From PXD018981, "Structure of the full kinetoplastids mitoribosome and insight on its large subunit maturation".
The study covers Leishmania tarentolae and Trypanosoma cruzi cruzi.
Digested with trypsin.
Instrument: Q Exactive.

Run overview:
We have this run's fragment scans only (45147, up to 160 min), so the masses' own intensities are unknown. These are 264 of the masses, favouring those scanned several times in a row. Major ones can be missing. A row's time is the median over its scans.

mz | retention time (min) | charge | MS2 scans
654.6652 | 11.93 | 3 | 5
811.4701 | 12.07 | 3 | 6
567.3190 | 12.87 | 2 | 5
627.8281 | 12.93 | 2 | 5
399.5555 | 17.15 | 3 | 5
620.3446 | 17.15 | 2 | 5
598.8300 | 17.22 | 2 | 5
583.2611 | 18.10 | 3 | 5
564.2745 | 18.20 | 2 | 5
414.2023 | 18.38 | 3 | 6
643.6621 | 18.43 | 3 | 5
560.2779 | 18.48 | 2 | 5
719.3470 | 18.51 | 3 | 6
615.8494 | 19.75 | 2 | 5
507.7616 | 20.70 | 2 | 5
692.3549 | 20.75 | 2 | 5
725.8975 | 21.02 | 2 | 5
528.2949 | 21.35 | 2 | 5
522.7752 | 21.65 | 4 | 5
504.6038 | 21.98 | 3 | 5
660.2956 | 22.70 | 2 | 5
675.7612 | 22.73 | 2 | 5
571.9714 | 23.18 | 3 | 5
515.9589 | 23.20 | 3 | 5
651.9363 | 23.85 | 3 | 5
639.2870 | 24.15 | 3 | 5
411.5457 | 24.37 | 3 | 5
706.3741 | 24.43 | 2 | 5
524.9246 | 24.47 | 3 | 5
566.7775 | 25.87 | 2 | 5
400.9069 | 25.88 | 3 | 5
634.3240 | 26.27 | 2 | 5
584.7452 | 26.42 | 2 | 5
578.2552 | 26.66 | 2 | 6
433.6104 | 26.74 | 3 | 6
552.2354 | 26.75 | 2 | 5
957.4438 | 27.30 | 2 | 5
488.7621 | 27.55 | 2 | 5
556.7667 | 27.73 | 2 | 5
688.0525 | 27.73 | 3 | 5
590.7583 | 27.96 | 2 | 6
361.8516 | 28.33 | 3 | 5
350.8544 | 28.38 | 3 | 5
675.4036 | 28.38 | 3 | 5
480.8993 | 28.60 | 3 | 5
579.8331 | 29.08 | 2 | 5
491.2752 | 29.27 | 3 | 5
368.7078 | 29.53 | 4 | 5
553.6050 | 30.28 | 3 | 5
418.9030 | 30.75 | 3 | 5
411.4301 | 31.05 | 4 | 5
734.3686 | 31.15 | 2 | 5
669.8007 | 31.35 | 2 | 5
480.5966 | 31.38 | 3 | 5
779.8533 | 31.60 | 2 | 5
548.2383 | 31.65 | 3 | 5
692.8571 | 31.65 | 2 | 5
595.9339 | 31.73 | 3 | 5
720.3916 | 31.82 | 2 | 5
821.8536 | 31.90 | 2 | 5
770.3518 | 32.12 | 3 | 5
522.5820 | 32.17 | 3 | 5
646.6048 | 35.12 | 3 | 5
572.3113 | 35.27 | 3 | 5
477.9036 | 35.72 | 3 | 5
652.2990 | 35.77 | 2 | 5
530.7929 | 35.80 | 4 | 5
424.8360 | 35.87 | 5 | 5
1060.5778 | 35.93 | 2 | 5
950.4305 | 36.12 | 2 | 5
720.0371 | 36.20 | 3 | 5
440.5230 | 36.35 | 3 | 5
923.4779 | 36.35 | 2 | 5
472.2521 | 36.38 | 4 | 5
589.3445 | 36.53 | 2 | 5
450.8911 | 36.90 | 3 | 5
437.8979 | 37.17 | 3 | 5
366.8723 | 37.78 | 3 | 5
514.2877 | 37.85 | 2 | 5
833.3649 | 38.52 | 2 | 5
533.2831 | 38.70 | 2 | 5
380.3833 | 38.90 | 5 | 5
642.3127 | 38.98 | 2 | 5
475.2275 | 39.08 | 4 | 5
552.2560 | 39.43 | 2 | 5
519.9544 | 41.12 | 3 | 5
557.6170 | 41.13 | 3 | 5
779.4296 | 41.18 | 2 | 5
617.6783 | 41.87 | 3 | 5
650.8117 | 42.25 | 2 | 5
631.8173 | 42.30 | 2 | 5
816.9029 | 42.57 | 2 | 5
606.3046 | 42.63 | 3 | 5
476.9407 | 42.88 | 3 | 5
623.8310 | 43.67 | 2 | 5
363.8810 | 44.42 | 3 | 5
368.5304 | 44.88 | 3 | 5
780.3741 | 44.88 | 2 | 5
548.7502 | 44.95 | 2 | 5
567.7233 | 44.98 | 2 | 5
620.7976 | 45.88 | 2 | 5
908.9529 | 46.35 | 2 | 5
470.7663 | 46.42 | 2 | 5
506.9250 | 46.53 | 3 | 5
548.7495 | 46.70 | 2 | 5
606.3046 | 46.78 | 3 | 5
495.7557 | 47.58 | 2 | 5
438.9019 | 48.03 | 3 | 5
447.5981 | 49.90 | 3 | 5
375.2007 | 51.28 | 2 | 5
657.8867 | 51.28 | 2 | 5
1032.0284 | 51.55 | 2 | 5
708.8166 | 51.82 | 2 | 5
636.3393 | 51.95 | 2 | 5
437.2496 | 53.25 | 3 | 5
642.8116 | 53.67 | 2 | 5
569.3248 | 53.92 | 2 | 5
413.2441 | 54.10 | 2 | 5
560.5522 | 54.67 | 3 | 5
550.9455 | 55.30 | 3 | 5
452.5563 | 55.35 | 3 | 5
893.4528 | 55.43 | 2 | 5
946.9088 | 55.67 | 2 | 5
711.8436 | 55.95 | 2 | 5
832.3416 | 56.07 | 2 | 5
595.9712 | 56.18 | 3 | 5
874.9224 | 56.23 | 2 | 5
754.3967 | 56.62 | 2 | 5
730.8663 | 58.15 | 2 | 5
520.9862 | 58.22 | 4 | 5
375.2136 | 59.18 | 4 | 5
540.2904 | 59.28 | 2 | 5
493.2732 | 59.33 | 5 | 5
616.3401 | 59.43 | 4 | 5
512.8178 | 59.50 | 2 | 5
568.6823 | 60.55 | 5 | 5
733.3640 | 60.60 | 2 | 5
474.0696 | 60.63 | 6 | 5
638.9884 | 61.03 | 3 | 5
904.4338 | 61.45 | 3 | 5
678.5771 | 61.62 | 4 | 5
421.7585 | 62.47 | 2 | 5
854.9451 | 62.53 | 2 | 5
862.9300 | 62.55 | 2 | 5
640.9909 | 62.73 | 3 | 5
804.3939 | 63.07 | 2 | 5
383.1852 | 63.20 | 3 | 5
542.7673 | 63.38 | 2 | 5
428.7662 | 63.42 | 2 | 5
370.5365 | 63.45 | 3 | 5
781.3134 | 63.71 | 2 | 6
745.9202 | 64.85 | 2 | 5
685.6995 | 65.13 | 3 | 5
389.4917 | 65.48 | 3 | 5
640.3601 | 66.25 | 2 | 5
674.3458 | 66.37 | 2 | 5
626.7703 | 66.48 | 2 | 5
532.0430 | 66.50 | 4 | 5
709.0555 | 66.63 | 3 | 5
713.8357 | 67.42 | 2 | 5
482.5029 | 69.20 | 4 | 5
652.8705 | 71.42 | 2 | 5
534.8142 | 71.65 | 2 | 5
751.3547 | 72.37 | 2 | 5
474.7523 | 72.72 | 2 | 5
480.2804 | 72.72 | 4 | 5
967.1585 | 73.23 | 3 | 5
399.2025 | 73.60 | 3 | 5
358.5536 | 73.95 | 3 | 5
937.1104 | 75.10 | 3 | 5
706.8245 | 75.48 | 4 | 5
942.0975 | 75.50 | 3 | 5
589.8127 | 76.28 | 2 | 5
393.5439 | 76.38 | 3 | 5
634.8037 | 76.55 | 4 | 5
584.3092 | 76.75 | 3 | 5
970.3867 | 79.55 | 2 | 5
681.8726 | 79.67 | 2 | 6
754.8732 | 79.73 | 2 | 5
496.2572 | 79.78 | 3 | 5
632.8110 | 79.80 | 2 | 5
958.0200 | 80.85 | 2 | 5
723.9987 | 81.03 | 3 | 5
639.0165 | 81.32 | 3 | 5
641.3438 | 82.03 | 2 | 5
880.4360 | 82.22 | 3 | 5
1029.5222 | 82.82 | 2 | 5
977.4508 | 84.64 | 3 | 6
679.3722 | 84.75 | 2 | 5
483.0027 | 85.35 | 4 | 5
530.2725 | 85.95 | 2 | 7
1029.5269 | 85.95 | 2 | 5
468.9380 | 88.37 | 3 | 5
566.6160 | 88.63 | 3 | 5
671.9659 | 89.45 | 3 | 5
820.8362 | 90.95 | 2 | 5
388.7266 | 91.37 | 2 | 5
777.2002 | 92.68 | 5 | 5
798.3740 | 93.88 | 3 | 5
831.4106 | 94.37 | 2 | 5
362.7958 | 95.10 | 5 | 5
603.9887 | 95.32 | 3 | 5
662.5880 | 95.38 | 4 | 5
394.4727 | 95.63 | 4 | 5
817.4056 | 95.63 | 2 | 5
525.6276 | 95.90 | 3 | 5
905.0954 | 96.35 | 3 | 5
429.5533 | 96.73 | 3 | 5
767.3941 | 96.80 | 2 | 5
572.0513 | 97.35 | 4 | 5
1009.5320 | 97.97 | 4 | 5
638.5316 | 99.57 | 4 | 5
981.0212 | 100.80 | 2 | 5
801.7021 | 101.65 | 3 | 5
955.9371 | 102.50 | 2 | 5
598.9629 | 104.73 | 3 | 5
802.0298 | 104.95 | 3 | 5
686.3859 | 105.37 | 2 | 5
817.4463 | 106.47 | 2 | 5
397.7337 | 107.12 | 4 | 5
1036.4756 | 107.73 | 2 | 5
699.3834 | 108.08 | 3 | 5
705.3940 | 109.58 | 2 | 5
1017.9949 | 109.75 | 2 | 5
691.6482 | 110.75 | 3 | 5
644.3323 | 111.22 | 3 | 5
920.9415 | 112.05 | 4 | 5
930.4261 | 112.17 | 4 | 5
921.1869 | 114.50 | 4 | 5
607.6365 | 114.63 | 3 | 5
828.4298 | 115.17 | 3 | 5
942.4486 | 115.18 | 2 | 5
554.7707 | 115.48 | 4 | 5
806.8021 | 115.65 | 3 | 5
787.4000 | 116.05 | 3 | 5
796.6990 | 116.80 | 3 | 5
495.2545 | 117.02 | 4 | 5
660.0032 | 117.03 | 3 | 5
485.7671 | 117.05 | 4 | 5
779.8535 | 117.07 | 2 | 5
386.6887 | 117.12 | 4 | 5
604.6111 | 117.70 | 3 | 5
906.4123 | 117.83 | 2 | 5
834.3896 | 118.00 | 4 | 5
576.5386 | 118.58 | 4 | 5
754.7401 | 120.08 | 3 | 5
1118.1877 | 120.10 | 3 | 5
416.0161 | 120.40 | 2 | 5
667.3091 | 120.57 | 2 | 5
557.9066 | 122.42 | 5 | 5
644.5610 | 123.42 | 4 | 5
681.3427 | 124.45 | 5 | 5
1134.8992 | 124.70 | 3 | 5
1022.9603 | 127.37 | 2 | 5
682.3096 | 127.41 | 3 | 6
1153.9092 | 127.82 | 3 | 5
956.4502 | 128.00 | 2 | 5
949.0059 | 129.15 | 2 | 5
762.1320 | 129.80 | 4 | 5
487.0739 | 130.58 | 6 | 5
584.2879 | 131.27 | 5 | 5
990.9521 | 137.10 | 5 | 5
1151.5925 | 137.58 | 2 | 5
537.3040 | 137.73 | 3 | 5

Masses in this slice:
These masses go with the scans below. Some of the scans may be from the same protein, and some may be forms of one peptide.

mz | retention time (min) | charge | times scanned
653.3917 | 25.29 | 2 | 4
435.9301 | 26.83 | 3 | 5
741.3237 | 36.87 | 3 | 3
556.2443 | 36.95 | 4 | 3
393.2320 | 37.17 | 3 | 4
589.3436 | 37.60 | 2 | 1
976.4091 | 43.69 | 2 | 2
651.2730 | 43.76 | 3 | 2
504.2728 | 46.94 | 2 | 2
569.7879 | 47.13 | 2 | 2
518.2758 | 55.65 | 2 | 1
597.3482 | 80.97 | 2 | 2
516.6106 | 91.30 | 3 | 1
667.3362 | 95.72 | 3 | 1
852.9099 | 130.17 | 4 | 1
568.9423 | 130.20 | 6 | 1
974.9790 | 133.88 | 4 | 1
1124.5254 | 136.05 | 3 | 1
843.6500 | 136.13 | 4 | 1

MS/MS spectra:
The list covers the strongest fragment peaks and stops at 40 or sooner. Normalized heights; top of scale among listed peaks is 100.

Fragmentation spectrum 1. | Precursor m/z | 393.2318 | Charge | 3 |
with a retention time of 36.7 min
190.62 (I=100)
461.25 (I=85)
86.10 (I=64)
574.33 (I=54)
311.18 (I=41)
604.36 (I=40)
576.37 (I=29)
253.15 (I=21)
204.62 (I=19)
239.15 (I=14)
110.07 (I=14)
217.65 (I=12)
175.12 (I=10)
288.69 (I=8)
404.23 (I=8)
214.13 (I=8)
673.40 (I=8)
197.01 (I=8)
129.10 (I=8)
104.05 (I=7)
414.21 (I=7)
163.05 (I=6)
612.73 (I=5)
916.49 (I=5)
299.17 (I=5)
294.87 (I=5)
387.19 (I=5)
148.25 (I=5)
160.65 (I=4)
What each peak is: 175.12 is y1 +R, 404.23 is y3 +QT, 461.25 is y4 +G, 574.33 is y5 +I, 673.40 is y6 +V, 214.13 is b2 +GR, 311.18 is b3 +P, 204.62 is b4^2 +P, 253.15 is b5^2 +P, 604.36 is b6 +V, 387.19 is y3-17, 299.17 is int(IGQ), 86.10 is imm L/I
ID: GRPPPVIGQTR 99%

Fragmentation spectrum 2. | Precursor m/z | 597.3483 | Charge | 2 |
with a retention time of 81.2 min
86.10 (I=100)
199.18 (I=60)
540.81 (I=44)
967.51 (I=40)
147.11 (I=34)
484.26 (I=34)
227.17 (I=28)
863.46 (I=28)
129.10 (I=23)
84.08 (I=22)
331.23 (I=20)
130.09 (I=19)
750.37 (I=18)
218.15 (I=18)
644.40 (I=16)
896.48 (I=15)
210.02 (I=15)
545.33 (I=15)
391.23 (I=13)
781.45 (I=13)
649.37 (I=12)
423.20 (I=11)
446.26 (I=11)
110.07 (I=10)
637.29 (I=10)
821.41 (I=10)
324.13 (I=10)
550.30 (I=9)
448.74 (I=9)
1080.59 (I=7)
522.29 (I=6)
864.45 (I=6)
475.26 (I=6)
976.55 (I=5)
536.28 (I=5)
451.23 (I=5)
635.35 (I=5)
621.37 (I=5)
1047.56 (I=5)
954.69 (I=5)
What each peak is: 147.11 is y1 +K, 218.15 is y2 +A, 331.23 is y3 +L, 446.26 is y4 +D, 545.33 is y5 +V, 644.40 is y6 +V, 781.45 is y7 +H, 391.23 is y7^2, 896.48 is y8 +D, 448.74 is y8^2, 967.51 is y9 +A, 484.26 is y9^2, 1080.59 is y10 +L, 540.81 is y10^2, 227.17 is b2 +IL, 550.30 is b5 +ADH, 649.37 is b6 +V, 863.46 is b8 +VD, 976.55 is b9 +L, 1047.56 is b10 +A, 129.10 is y1-18, 130.09 is y1-17, 475.26 is y9-18^2, 199.18 is a2, 621.37 is a6, 324.13 is int(ADH), 423.20 is int(ADHV), 451.23 is int(DHVV), 84.08 is imm K-17, 86.10 is imm L/I, 110.07 is imm H
ID: ILADHVVDLAK 99%

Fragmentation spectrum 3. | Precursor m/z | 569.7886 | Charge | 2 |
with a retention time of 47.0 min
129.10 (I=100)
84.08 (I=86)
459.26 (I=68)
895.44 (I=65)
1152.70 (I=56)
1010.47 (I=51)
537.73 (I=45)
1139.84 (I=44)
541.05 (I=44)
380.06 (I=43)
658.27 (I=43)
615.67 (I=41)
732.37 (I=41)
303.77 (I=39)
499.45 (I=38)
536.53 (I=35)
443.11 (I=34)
What each peak is: 459.26 is y5, 732.37 is y7 +C(+57.02)I, 895.44 is y8 +Y, 1010.47 is y9 +D, 84.08 is imm K-17
ID: KDYC(+57.02)IVGGAR 90%

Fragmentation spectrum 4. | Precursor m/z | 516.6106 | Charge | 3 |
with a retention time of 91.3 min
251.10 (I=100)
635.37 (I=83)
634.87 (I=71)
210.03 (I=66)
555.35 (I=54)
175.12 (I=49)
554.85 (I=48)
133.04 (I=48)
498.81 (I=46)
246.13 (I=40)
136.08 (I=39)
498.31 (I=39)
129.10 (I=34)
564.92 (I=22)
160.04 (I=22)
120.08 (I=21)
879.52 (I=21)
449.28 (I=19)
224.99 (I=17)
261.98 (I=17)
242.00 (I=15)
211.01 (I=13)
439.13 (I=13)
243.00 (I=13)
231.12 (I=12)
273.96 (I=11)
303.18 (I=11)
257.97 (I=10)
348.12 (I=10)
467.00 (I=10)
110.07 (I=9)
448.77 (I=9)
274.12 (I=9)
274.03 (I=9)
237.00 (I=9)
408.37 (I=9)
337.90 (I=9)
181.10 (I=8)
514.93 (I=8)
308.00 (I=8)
What each peak is: 175.12 is y1 +R, 448.77 is y9^2, 498.31 is y10^2 +V, 554.85 is y11^2 +I, 634.87 is y12^2 +C(+57.02), 439.13 is b3 +DYC(+57.02), 879.52 is y9-17, 251.10 is a2, 246.13 is int(C(+57.02)I-28), 274.12 is int(C(+57.02)I), 133.04 is imm C(cam), 136.08 is imm Y, 449.28 is y9^2 iso1, 498.81 is y10^2 iso1, 555.35 is y11^2 iso1, 635.37 is y12^2 iso1
ID: DYC(+57.02)IVGGARAPVLR selected as M+1 90%

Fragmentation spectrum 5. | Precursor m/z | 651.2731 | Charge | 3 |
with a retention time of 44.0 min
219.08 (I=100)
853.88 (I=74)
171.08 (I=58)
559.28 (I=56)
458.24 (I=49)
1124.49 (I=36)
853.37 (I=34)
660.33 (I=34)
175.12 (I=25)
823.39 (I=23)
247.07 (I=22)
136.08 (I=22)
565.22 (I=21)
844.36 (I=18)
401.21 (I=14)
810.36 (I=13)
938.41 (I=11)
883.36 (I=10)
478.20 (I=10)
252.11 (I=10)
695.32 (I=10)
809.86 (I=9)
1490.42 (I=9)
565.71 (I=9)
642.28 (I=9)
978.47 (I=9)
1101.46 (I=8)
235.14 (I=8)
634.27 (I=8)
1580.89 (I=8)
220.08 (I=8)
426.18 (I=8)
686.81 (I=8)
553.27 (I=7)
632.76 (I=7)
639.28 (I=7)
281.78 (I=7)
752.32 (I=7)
What each peak is: 175.12 is y1 +R, 401.21 is y3 +PE, 458.24 is y4 +G, 559.28 is y5 +T, 660.33 is y6 +T, 823.39 is y7 +Y, 1124.49 is y10 +GED, 695.32 is y12^2 +HK, 809.86 is y14^2 +DN, 853.37 is y15^2 +S, 247.07 is b2 +DM, 686.81 is y12-17^2, 844.36 is y15-18^2, 219.08 is a2, 252.11 is int(NH), 136.08 is imm Y, 810.36 is y14^2 iso1
ID: DMSDNHKGEDYTTGPER 99%

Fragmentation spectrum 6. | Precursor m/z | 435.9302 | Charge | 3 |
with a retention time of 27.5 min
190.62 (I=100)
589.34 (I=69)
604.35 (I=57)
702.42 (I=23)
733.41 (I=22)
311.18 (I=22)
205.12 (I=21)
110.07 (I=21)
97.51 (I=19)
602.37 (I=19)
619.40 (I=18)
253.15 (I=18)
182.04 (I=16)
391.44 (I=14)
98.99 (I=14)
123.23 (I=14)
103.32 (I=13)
Against scan 1, this peptide measures about 128.10 Da heavier. The peaks in common include that scan's b3, b5^2 and b6. Shifted by that mass: scan 1's y4 to 589.34 (y5 here), y5 to 702.42 (y6 here).
What each peak is: 589.34 is y5, 702.42 is y6 +I, 311.18 is b3 +GRP, 253.15 is b5^2 +PP, 604.35 is b6 +V
ID: GRPPPVIGQTRK 85%

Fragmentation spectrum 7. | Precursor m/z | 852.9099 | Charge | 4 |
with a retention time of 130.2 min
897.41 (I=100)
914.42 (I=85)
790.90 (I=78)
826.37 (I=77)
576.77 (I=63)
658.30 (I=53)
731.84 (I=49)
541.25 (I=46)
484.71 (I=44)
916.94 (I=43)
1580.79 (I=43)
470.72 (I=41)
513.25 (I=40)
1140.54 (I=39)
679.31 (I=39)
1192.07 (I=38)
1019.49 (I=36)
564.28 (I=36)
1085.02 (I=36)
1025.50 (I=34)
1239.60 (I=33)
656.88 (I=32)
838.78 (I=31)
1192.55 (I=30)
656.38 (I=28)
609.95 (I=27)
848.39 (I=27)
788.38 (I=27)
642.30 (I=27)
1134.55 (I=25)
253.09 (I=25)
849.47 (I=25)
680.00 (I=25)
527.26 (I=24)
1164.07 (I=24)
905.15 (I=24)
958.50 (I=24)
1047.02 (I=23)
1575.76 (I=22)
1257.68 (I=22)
What each peak is: 564.28 is y4, 679.31 is y5 +D, 826.37 is y6 +F, 897.41 is y7 +A, 1025.50 is y8 +K, 513.25 is y8^2, 1140.54 is y9 +D, 1239.60 is y10 +V, 1580.79 is y13 +PLM, 790.90 is y13^2, 848.39 is y14^2 +D, 916.94 is y15^2 +H, 1047.02 is y17^2 +FL, 1164.07 is y19^2 +AY, 484.71 is b9^2, 541.25 is b10^2 +L, 576.77 is b11^2 +A, 658.30 is b12^2 +Y, 731.84 is b13^2 +F, 1575.76 is b14 +L, 788.38 is b14^2, 914.42 is b16^2 +HD, 609.95 is b16^3, 642.30 is b17^3 +P, 1019.49 is b18^2 +L, 680.00 is b18^3, 1085.02 is b19^2 +M, 1134.55 is b20^2 +V, 1192.07 is b21^2 +D, 253.09 is int(HD)
ID: AGDTDSRQHLAYFLHDPLMVDKAFDEYPR selected as M+1 99%

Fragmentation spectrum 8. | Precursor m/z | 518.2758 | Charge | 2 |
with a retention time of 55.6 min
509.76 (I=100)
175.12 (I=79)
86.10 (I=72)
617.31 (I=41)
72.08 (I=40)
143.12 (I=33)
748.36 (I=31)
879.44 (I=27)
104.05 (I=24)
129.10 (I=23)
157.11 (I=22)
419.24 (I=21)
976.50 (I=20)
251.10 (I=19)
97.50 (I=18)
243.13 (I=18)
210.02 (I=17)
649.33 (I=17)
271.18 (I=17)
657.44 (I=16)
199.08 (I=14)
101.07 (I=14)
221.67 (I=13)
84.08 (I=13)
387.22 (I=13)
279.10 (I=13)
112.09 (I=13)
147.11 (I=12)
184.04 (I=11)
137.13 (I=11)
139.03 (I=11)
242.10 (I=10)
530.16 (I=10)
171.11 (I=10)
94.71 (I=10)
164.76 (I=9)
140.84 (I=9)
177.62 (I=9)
What each peak is: 175.12 is y1 +R, 419.24 is y3 +MI, 649.33 is y5 +TE, 879.44 is y7 +MV, 387.22 is b3 +RMV, 617.31 is b5 +TE, 748.36 is b6 +M, 157.11 is y1-18, 271.18 is y2-17, 509.76 is parent-17^2, 72.08 is imm V, 86.10 is imm L/I, 104.05 is imm M, 112.09 is imm R-17
ID: RMVTEMIR 95%

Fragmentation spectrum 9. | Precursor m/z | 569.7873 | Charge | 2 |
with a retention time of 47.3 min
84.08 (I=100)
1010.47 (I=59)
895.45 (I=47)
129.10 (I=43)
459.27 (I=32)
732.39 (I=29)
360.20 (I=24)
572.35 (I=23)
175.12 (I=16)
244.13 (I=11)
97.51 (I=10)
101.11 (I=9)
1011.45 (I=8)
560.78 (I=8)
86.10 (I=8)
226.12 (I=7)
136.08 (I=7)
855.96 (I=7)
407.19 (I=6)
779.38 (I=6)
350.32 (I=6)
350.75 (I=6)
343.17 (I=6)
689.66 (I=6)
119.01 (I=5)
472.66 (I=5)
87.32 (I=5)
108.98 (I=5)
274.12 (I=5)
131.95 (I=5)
Same precursor as scan 3 and at about the same time. Recurring here: scan 3's y5, y8 and y9.
What each peak is: 175.12 is y1 +R, 360.20 is y4 +GGA, 459.27 is y5 +V, 572.35 is y6 +I, 732.39 is y7 +C(+57.02), 895.45 is y8 +Y, 1010.47 is y9 +D, 244.13 is b2 +KD, 407.19 is b3 +Y, 779.38 is b6 +C(+57.02)IV, 343.17 is y4-17, 226.12 is b2-18, 101.11 is a1, 560.78 is parent-18^2, 274.12 is int(C(+57.02)I), 84.08 is imm K-17, 86.10 is imm L/I, 136.08 is imm Y
ID: KDYC(+57.02)IVGGAR 99%

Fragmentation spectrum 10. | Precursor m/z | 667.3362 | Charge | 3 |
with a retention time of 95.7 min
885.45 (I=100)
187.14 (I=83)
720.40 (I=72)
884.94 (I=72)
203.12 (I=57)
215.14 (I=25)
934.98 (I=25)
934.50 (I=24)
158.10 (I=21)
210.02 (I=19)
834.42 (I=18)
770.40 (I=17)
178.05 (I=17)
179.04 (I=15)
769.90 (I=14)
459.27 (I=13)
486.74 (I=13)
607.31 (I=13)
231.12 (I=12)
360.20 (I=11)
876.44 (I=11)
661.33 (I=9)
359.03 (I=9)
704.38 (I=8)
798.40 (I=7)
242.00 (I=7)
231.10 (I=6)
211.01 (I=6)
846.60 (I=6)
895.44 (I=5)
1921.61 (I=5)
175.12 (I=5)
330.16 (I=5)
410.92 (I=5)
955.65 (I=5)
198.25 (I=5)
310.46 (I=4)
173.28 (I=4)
What each peak is: 175.12 is y1 +R, 360.20 is y4 +GGA, 459.27 is y5 +V, 895.44 is y8 +YC(+57.02)I, 704.38 is y12^2, 769.90 is y13^2 +M, 834.42 is y14^2 +E, 884.94 is y15^2 +T, 231.12 is b2 +MV, 876.44 is y15-17^2, 203.12 is a2, 661.33 is parent-17^3, 330.16 is int(VTE), 770.40 is y13^2 iso1, 885.45 is y15^2 iso1
ID: MVTEMIRKDYC(+57.02)IVGGAR selected as M+1 99%

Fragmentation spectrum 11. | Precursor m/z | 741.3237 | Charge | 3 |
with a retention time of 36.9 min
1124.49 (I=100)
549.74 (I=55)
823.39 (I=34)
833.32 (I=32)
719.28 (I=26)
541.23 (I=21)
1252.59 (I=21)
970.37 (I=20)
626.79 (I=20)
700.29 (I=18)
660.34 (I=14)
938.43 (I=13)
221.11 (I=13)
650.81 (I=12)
Relative to scan 5, this peptide measures about 270.15 Da heavier. Recurring here: that scan's y6, y7 and y10.
What each peak is: 660.34 is y6, 823.39 is y7 +Y, 938.43 is y8 +D, 1124.49 is y10 +GE, 1252.59 is y11 +K, 626.79 is y11^2, 719.28 is b6, 833.32 is b7 +N, 970.37 is b8 +H, 549.74 is b9^2 +K, 700.29 is b12^2 +GED, 541.23 is b9-17^2
ID: NRDMSDNHKGEDYTTGPER 90%

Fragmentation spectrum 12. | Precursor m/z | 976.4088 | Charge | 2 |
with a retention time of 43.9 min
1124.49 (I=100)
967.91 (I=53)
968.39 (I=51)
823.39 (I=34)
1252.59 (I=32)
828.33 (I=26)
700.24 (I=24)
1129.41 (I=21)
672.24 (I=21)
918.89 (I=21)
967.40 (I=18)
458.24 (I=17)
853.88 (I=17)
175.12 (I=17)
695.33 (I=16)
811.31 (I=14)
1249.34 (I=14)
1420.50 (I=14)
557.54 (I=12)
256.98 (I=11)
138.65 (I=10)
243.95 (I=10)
Same neutral mass as scan 5, at another charge and at about the same time. The peaks in common include that scan's y1, y4, y7, y10 and y12^2.
What each peak is: 175.12 is y1 +R, 458.24 is y4 +GPE, 823.39 is y7 +YTT, 1124.49 is y10 +GED, 1252.59 is y11 +K, 695.33 is y12^2 +H, 918.89 is y16^2, 700.24 is b6, 828.33 is b7 +K, 1129.41 is b10 +GED, 811.31 is b7-17, 967.40 is parent-18^2, 967.91 is parent-17^2
ID: DMSDNHKGEDYTTGPER 90%

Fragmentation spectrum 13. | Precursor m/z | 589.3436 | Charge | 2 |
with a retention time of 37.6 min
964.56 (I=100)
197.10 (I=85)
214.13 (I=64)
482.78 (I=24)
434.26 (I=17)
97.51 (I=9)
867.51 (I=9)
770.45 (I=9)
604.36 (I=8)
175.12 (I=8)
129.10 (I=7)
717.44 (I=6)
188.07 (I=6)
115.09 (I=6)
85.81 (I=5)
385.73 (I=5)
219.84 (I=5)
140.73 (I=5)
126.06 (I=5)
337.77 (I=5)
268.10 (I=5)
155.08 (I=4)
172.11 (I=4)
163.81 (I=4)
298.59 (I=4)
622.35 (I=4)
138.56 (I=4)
The same neutral mass as scan 1, at another charge. Recurring here: that scan's b2, b6 and y1.
What each peak is: 175.12 is y1 +R, 770.45 is y7, 385.73 is y7^2, 867.51 is y8 +P, 434.26 is y8^2, 964.56 is y9 +P, 482.78 is y9^2, 214.13 is b2 +GR, 604.36 is b6, 717.44 is b7 +I, 197.10 is b2-17
ID: GRPPPVIGQTR 99%

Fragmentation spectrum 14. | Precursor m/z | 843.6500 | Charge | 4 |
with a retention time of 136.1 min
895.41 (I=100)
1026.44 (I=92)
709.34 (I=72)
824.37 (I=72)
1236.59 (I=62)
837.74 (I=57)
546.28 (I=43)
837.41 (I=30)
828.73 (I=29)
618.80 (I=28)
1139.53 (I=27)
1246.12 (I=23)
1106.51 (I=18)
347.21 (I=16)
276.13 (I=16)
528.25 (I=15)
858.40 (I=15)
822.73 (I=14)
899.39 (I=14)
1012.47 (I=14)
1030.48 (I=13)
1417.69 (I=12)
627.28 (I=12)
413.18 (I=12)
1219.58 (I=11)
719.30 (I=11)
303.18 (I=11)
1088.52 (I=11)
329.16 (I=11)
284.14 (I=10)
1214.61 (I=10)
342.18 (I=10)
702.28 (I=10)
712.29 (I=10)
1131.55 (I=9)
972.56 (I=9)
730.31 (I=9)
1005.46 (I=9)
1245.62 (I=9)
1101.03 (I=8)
What each peak is: 303.18 is y2 +QR, 546.28 is y4 +GW, 709.34 is y5 +Y, 824.37 is y6 +D, 895.41 is y7 +A, 1026.44 is y8 +M, 1139.53 is y9 +L, 1236.59 is y10 +P, 618.80 is y10^2, 276.13 is b3 +FAG, 719.30 is b7, 1030.48 is b10 +PTI, 1219.58 is y20-17^2, 702.28 is b7-17, 899.39 is b9-18, 1012.47 is b10-18, 284.14 is int(PW), 342.18 is int(PLM), 413.18 is int(PWE), 528.25 is int(PLMAD)
ID: FAGVDDNPTITFKPWETSEPLMADYGWQR 90%

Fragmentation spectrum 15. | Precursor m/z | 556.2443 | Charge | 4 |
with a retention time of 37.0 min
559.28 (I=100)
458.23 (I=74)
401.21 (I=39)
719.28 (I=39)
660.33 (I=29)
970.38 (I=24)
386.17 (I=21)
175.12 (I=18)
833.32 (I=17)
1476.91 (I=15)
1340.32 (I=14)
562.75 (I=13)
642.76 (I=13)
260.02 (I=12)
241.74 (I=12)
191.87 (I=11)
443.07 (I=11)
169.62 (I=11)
The same neutral mass as scan 11, in a different charge state and at about the same time. Shared peaks include that scan's b6, b7, b8 and y6.
What each peak is: 175.12 is y1 +R, 401.21 is y3 +PE, 458.23 is y4 +G, 559.28 is y5 +T, 660.33 is y6 +T, 562.75 is y10^2, 386.17 is b3 +NRD, 719.28 is b6 +MSD, 833.32 is b7 +N, 970.38 is b8 +H, 642.76 is b11^2 +KGE
ID: NRDMSDNHKGEDYTTGPER 99%

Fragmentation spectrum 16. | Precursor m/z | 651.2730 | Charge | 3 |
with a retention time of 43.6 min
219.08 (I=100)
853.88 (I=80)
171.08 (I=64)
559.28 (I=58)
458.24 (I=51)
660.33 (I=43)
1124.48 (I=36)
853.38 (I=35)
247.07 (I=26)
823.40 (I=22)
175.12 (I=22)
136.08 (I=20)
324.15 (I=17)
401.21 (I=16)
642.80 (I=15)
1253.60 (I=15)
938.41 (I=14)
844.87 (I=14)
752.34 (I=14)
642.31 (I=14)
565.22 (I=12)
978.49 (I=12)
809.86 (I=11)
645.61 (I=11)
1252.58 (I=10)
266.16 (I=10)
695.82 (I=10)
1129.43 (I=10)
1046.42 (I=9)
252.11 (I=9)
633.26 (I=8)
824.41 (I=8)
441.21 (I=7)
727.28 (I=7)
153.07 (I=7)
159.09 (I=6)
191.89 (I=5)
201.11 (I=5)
The same precursor as scan 5 and at about the same time. Shared peaks include that scan's y3, y4, y5, y6, y7, y10, y14^2 and y15^2.
What each peak is: 175.12 is y1 +R, 401.21 is y3 +PE, 201.11 is y3^2, 458.24 is y4 +G, 559.28 is y5 +T, 660.33 is y6 +T, 823.40 is y7 +Y, 938.41 is y8 +D, 1124.48 is y10 +GE, 1252.58 is y11 +K, 752.34 is y13^2 +NH, 809.86 is y14^2 +D, 853.38 is y15^2 +S, 247.07 is b2 +DM, 1129.43 is b10, 565.22 is b10^2, 441.21 is y4-17, 844.87 is y15-17^2, 219.08 is a2, 645.61 is parent-17^3, 252.11 is int(NH), 266.16 is int(HK), 136.08 is imm Y, 1253.60 is y11 iso1
ID: DMSDNHKGEDYTTGPER 99%

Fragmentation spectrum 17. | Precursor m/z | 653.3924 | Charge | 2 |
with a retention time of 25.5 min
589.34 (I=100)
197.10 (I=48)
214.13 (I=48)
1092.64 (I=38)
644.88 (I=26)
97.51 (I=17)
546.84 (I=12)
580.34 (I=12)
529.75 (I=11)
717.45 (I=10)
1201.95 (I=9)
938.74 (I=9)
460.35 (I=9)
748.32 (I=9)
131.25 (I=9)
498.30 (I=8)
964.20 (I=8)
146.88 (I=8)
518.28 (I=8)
Compared with scan 13, the neutral mass is about 128.10 Da heavier. Recurring here: that scan's b2 and b7. Moved by the same mass, divided by the ion's charge: that scan's y8^2 to 498.30 (y9^2 here), y9 to 1092.64 (y10 here), y9^2 to 546.84 (y10^2 here).
What each peak is: 589.34 is y5, 498.30 is y9^2, 1092.64 is y10 +P, 546.84 is y10^2, 214.13 is b2 +GR, 717.45 is b7, 580.34 is b11^2, 197.10 is b2-17, 644.88 is parent-17^2
ID: GRPPPVIGQTRK 75%

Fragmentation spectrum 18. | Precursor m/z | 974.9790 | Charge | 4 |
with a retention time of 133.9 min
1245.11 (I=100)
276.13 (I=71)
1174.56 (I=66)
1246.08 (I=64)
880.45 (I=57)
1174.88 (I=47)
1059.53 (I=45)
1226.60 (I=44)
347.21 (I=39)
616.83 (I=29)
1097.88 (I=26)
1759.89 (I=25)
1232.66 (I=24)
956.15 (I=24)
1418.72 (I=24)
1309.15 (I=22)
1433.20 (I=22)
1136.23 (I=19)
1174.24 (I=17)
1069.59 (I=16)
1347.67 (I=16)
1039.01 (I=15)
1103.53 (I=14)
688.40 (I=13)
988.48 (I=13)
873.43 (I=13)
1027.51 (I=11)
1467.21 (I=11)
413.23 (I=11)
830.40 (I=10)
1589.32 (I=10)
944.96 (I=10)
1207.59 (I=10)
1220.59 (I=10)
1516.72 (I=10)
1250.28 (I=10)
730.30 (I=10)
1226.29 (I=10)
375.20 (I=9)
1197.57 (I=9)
What each peak is: 1069.59 is y9, 1232.66 is y10 +Y, 616.83 is y10^2, 1347.67 is y11 +D, 1418.72 is y12 +A, 1759.89 is y15 +PLM, 880.45 is y15^2, 944.96 is y16^2 +E, 988.48 is y17^2 +S, 1039.01 is y18^2 +T, 1103.53 is y19^2 +E, 1245.11 is y21^2 +PW, 830.40 is y21^3, 1309.15 is y22^2 +K, 1433.20 is y24^2 +TF, 1059.53 is y27^3 +PTI, 1174.24 is y30^3 +DDN, 276.13 is b3 +FAG, 375.20 is b4 +V, 1250.28 is b33^3, 347.21 is a4, 688.40 is int(PTITFK), 730.30 is int(PWETSE), 1174.56 is y30^3 iso1
ID: FAGVDDNPTITFKPWETSEPLMADYGWQRGQLPK selected as M+2 85%

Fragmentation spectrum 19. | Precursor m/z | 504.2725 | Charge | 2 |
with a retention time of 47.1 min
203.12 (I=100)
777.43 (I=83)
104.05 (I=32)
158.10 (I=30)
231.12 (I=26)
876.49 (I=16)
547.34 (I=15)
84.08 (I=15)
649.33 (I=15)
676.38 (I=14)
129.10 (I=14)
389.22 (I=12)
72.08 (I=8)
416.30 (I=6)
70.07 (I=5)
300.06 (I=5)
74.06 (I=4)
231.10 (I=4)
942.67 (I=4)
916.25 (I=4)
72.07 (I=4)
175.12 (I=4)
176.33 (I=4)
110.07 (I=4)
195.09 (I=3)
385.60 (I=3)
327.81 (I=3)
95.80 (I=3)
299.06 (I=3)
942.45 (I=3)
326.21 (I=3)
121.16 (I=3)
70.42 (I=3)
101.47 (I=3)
What each peak is: 416.30 is y3 +IRK, 547.34 is y4 +M, 676.38 is y5 +E, 777.43 is y6 +T, 389.22 is y6^2, 876.49 is y7 +V, 231.12 is b2 +MV, 129.10 is y1-18, 203.12 is a2, 231.10 is int(TE), 72.08 is imm V, 74.06 is imm T, 84.08 is imm K-17, 104.05 is imm M
ID: MVTEMIRK 99%

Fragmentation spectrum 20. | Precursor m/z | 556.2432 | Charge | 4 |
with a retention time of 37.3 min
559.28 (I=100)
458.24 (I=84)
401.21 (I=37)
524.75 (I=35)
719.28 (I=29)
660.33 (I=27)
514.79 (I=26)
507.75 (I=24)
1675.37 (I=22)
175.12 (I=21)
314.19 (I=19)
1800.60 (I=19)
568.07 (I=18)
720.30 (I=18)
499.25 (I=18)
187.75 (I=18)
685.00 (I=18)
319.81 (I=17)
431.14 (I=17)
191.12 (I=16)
Same precursor as scan 15 and at about the same time. Shared peaks include scan 15's b6, y1, y3, y4, y5 and y6.
What each peak is: 175.12 is y1 +R, 401.21 is y3 +PE, 458.24 is y4 +G, 559.28 is y5 +T, 660.33 is y6 +T, 719.28 is b6
ID: NRDMSDNHKGEDYTTGPER 90%

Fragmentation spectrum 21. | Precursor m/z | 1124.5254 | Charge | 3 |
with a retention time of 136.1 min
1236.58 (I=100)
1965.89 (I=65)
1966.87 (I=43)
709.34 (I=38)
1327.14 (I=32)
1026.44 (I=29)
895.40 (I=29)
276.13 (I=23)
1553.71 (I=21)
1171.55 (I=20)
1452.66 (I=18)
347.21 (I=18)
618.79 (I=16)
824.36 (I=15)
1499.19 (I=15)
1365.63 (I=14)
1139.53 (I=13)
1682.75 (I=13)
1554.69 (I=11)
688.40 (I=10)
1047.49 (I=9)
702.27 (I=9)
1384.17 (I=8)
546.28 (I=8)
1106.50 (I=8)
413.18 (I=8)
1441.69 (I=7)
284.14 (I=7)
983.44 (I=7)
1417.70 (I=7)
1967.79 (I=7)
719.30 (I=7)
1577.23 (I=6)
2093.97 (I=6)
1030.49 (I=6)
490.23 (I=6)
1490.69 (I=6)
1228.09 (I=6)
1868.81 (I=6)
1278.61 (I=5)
Same neutral mass as scan 14, at another charge and at about the same time. Recurring here: scan 14's y4, y5, y6, y7, y8, y9, y10 and y10^2.
What each peak is: 546.28 is y4, 709.34 is y5 +Y, 824.36 is y6 +D, 895.40 is y7 +A, 1026.44 is y8 +M, 1139.53 is y9 +L, 1236.58 is y10 +P, 618.79 is y10^2, 1365.63 is y11 +E, 1452.66 is y12 +S, 1553.71 is y13 +T, 1682.75 is y14 +E, 1868.81 is y15 +W, 1965.89 is y16 +P, 983.44 is y16^2, 2093.97 is y17 +K, 1047.49 is y17^2, 1171.55 is y19^2 +TF, 1228.09 is y20^2 +I, 1327.14 is y22^2 +PT, 1384.17 is y23^2 +N, 1441.69 is y24^2 +D, 1499.19 is y25^2 +D, 1577.23 is y27^2 +GV, 276.13 is b3 +FAG, 490.23 is b5 +VD, 719.30 is b7 +DN, 1030.49 is b10 +PTI, 1278.61 is b12 +TF, 1490.69 is y25-17^2, 702.27 is b7-17, 284.14 is int(PW), 413.18 is int(PWE), 688.40 is int(PTITFK)
ID: FAGVDDNPTITFKPWETSEPLMADYGWQR 99%

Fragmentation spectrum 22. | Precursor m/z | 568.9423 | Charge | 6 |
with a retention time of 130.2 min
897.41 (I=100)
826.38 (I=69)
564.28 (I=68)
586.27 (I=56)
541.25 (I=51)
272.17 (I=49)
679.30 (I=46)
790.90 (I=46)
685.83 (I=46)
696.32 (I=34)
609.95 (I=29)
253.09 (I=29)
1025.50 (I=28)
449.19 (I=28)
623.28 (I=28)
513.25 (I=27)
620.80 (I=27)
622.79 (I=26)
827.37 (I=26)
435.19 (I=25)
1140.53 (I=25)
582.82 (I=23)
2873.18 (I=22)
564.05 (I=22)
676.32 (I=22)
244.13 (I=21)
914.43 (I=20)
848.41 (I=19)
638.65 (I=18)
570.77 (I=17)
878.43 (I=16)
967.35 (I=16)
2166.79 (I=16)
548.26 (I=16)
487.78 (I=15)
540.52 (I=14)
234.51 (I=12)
What each peak is: 272.17 is y2 +PR, 564.28 is y4 +EY, 679.30 is y5 +D, 826.38 is y6 +F, 897.41 is y7 +A, 1025.50 is y8 +K, 513.25 is y8^2, 1140.53 is y9 +D, 570.77 is y9^2, 685.83 is y11^2 +MV, 790.90 is y13^2 +PL, 848.41 is y14^2 +D, 541.25 is b10^2, 914.43 is b16^2, 609.95 is b16^3, 244.13 is int(DK), 253.09 is int(HD)
ID: AGDTDSRQHLAYFLHDPLMVDKAFDEYPR selected as M+1 90%

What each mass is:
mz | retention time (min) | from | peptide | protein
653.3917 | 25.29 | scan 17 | GRPPPVIGQTRK (uncertain) | Putative 50S ribosomal protein L17 (A0A2V2V8W0), if the peptide is right
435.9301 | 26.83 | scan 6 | GRPPPVIGQTRK | Putative 50S ribosomal protein L17 (A0A2V2V8W0)
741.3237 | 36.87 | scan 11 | NRDMSDNHKGEDYTTGPER | Putative 50S ribosomal protein L17 (A0A2V2V8W0)
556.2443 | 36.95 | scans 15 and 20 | NRDMSDNHKGEDYTTGPER | Putative 50S ribosomal protein L17 (A0A2V2V8W0)
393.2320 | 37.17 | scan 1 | GRPPPVIGQTR | Putative 50S ribosomal protein L17 (A0A2V2V8W0)
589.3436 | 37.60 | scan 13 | GRPPPVIGQTR | Putative 50S ribosomal protein L17 (A0A2V2V8W0)
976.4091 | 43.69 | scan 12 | DMSDNHKGEDYTTGPER | Putative 50S ribosomal protein L17 (A0A2V2V8W0)
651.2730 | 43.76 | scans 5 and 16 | DMSDNHKGEDYTTGPER | Putative 50S ribosomal protein L17 (A0A2V2V8W0)
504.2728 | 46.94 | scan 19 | MVTEMIRK | Putative 50S ribosomal protein L17 (A0A2V2V8W0)
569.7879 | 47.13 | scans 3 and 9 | KDYC(+57.02)IVGGAR | Putative 50S ribosomal protein L17 (A0A2V2V8W0)
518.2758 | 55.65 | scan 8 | RMVTEMIR | Putative 50S ribosomal protein L17 (A0A2V2V8W0)
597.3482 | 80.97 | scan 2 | ILADHVVDLAK | Putative 50S ribosomal protein L17 (A0A2V2V8W0)
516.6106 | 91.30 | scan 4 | DYC(+57.02)IVGGARAPVLR selected as M+1 | Putative 50S ribosomal protein L17 (A0A2V2V8W0)
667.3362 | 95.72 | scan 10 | MVTEMIRKDYC(+57.02)IVGGAR selected as M+1 | Putative 50S ribosomal protein L17 (A0A2V2V8W0)
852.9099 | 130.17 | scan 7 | AGDTDSRQHLAYFLHDPLMVDKAFDEYPR selected as M+1 | Putative 50S ribosomal protein L17 (A0A2V2V8W0)
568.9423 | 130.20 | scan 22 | AGDTDSRQHLAYFLHDPLMVDKAFDEYPR selected as M+1 | Putative 50S ribosomal protein L17 (A0A2V2V8W0)
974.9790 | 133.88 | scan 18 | FAGVDDNPTITFKPWETSEPLMADYGWQRGQLPK selected as M+2 | Putative 50S ribosomal protein L17 (A0A2V2V8W0)
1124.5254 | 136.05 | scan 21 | FAGVDDNPTITFKPWETSEPLMADYGWQR | Putative 50S ribosomal protein L17 (A0A2V2V8W0)
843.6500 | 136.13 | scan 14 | FAGVDDNPTITFKPWETSEPLMADYGWQR | Putative 50S ribosomal protein L17 (A0A2V2V8W0)

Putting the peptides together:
- Scans 1, 2, 3, 4, 5, 6, 7, 8, 9, 10, 11, 12, 13, 14, 15, 16, 18, 19, 20, 21 and 22: 13 peptides of Putative 50S ribosomal protein L17 (C3747_106g24, A0A2V2V8W0, Trypanosoma cruzi). These scans cover residues 9-20, 23-56, 71-133 and 166-184 of its 301 residues. Scan 17 may belong here too.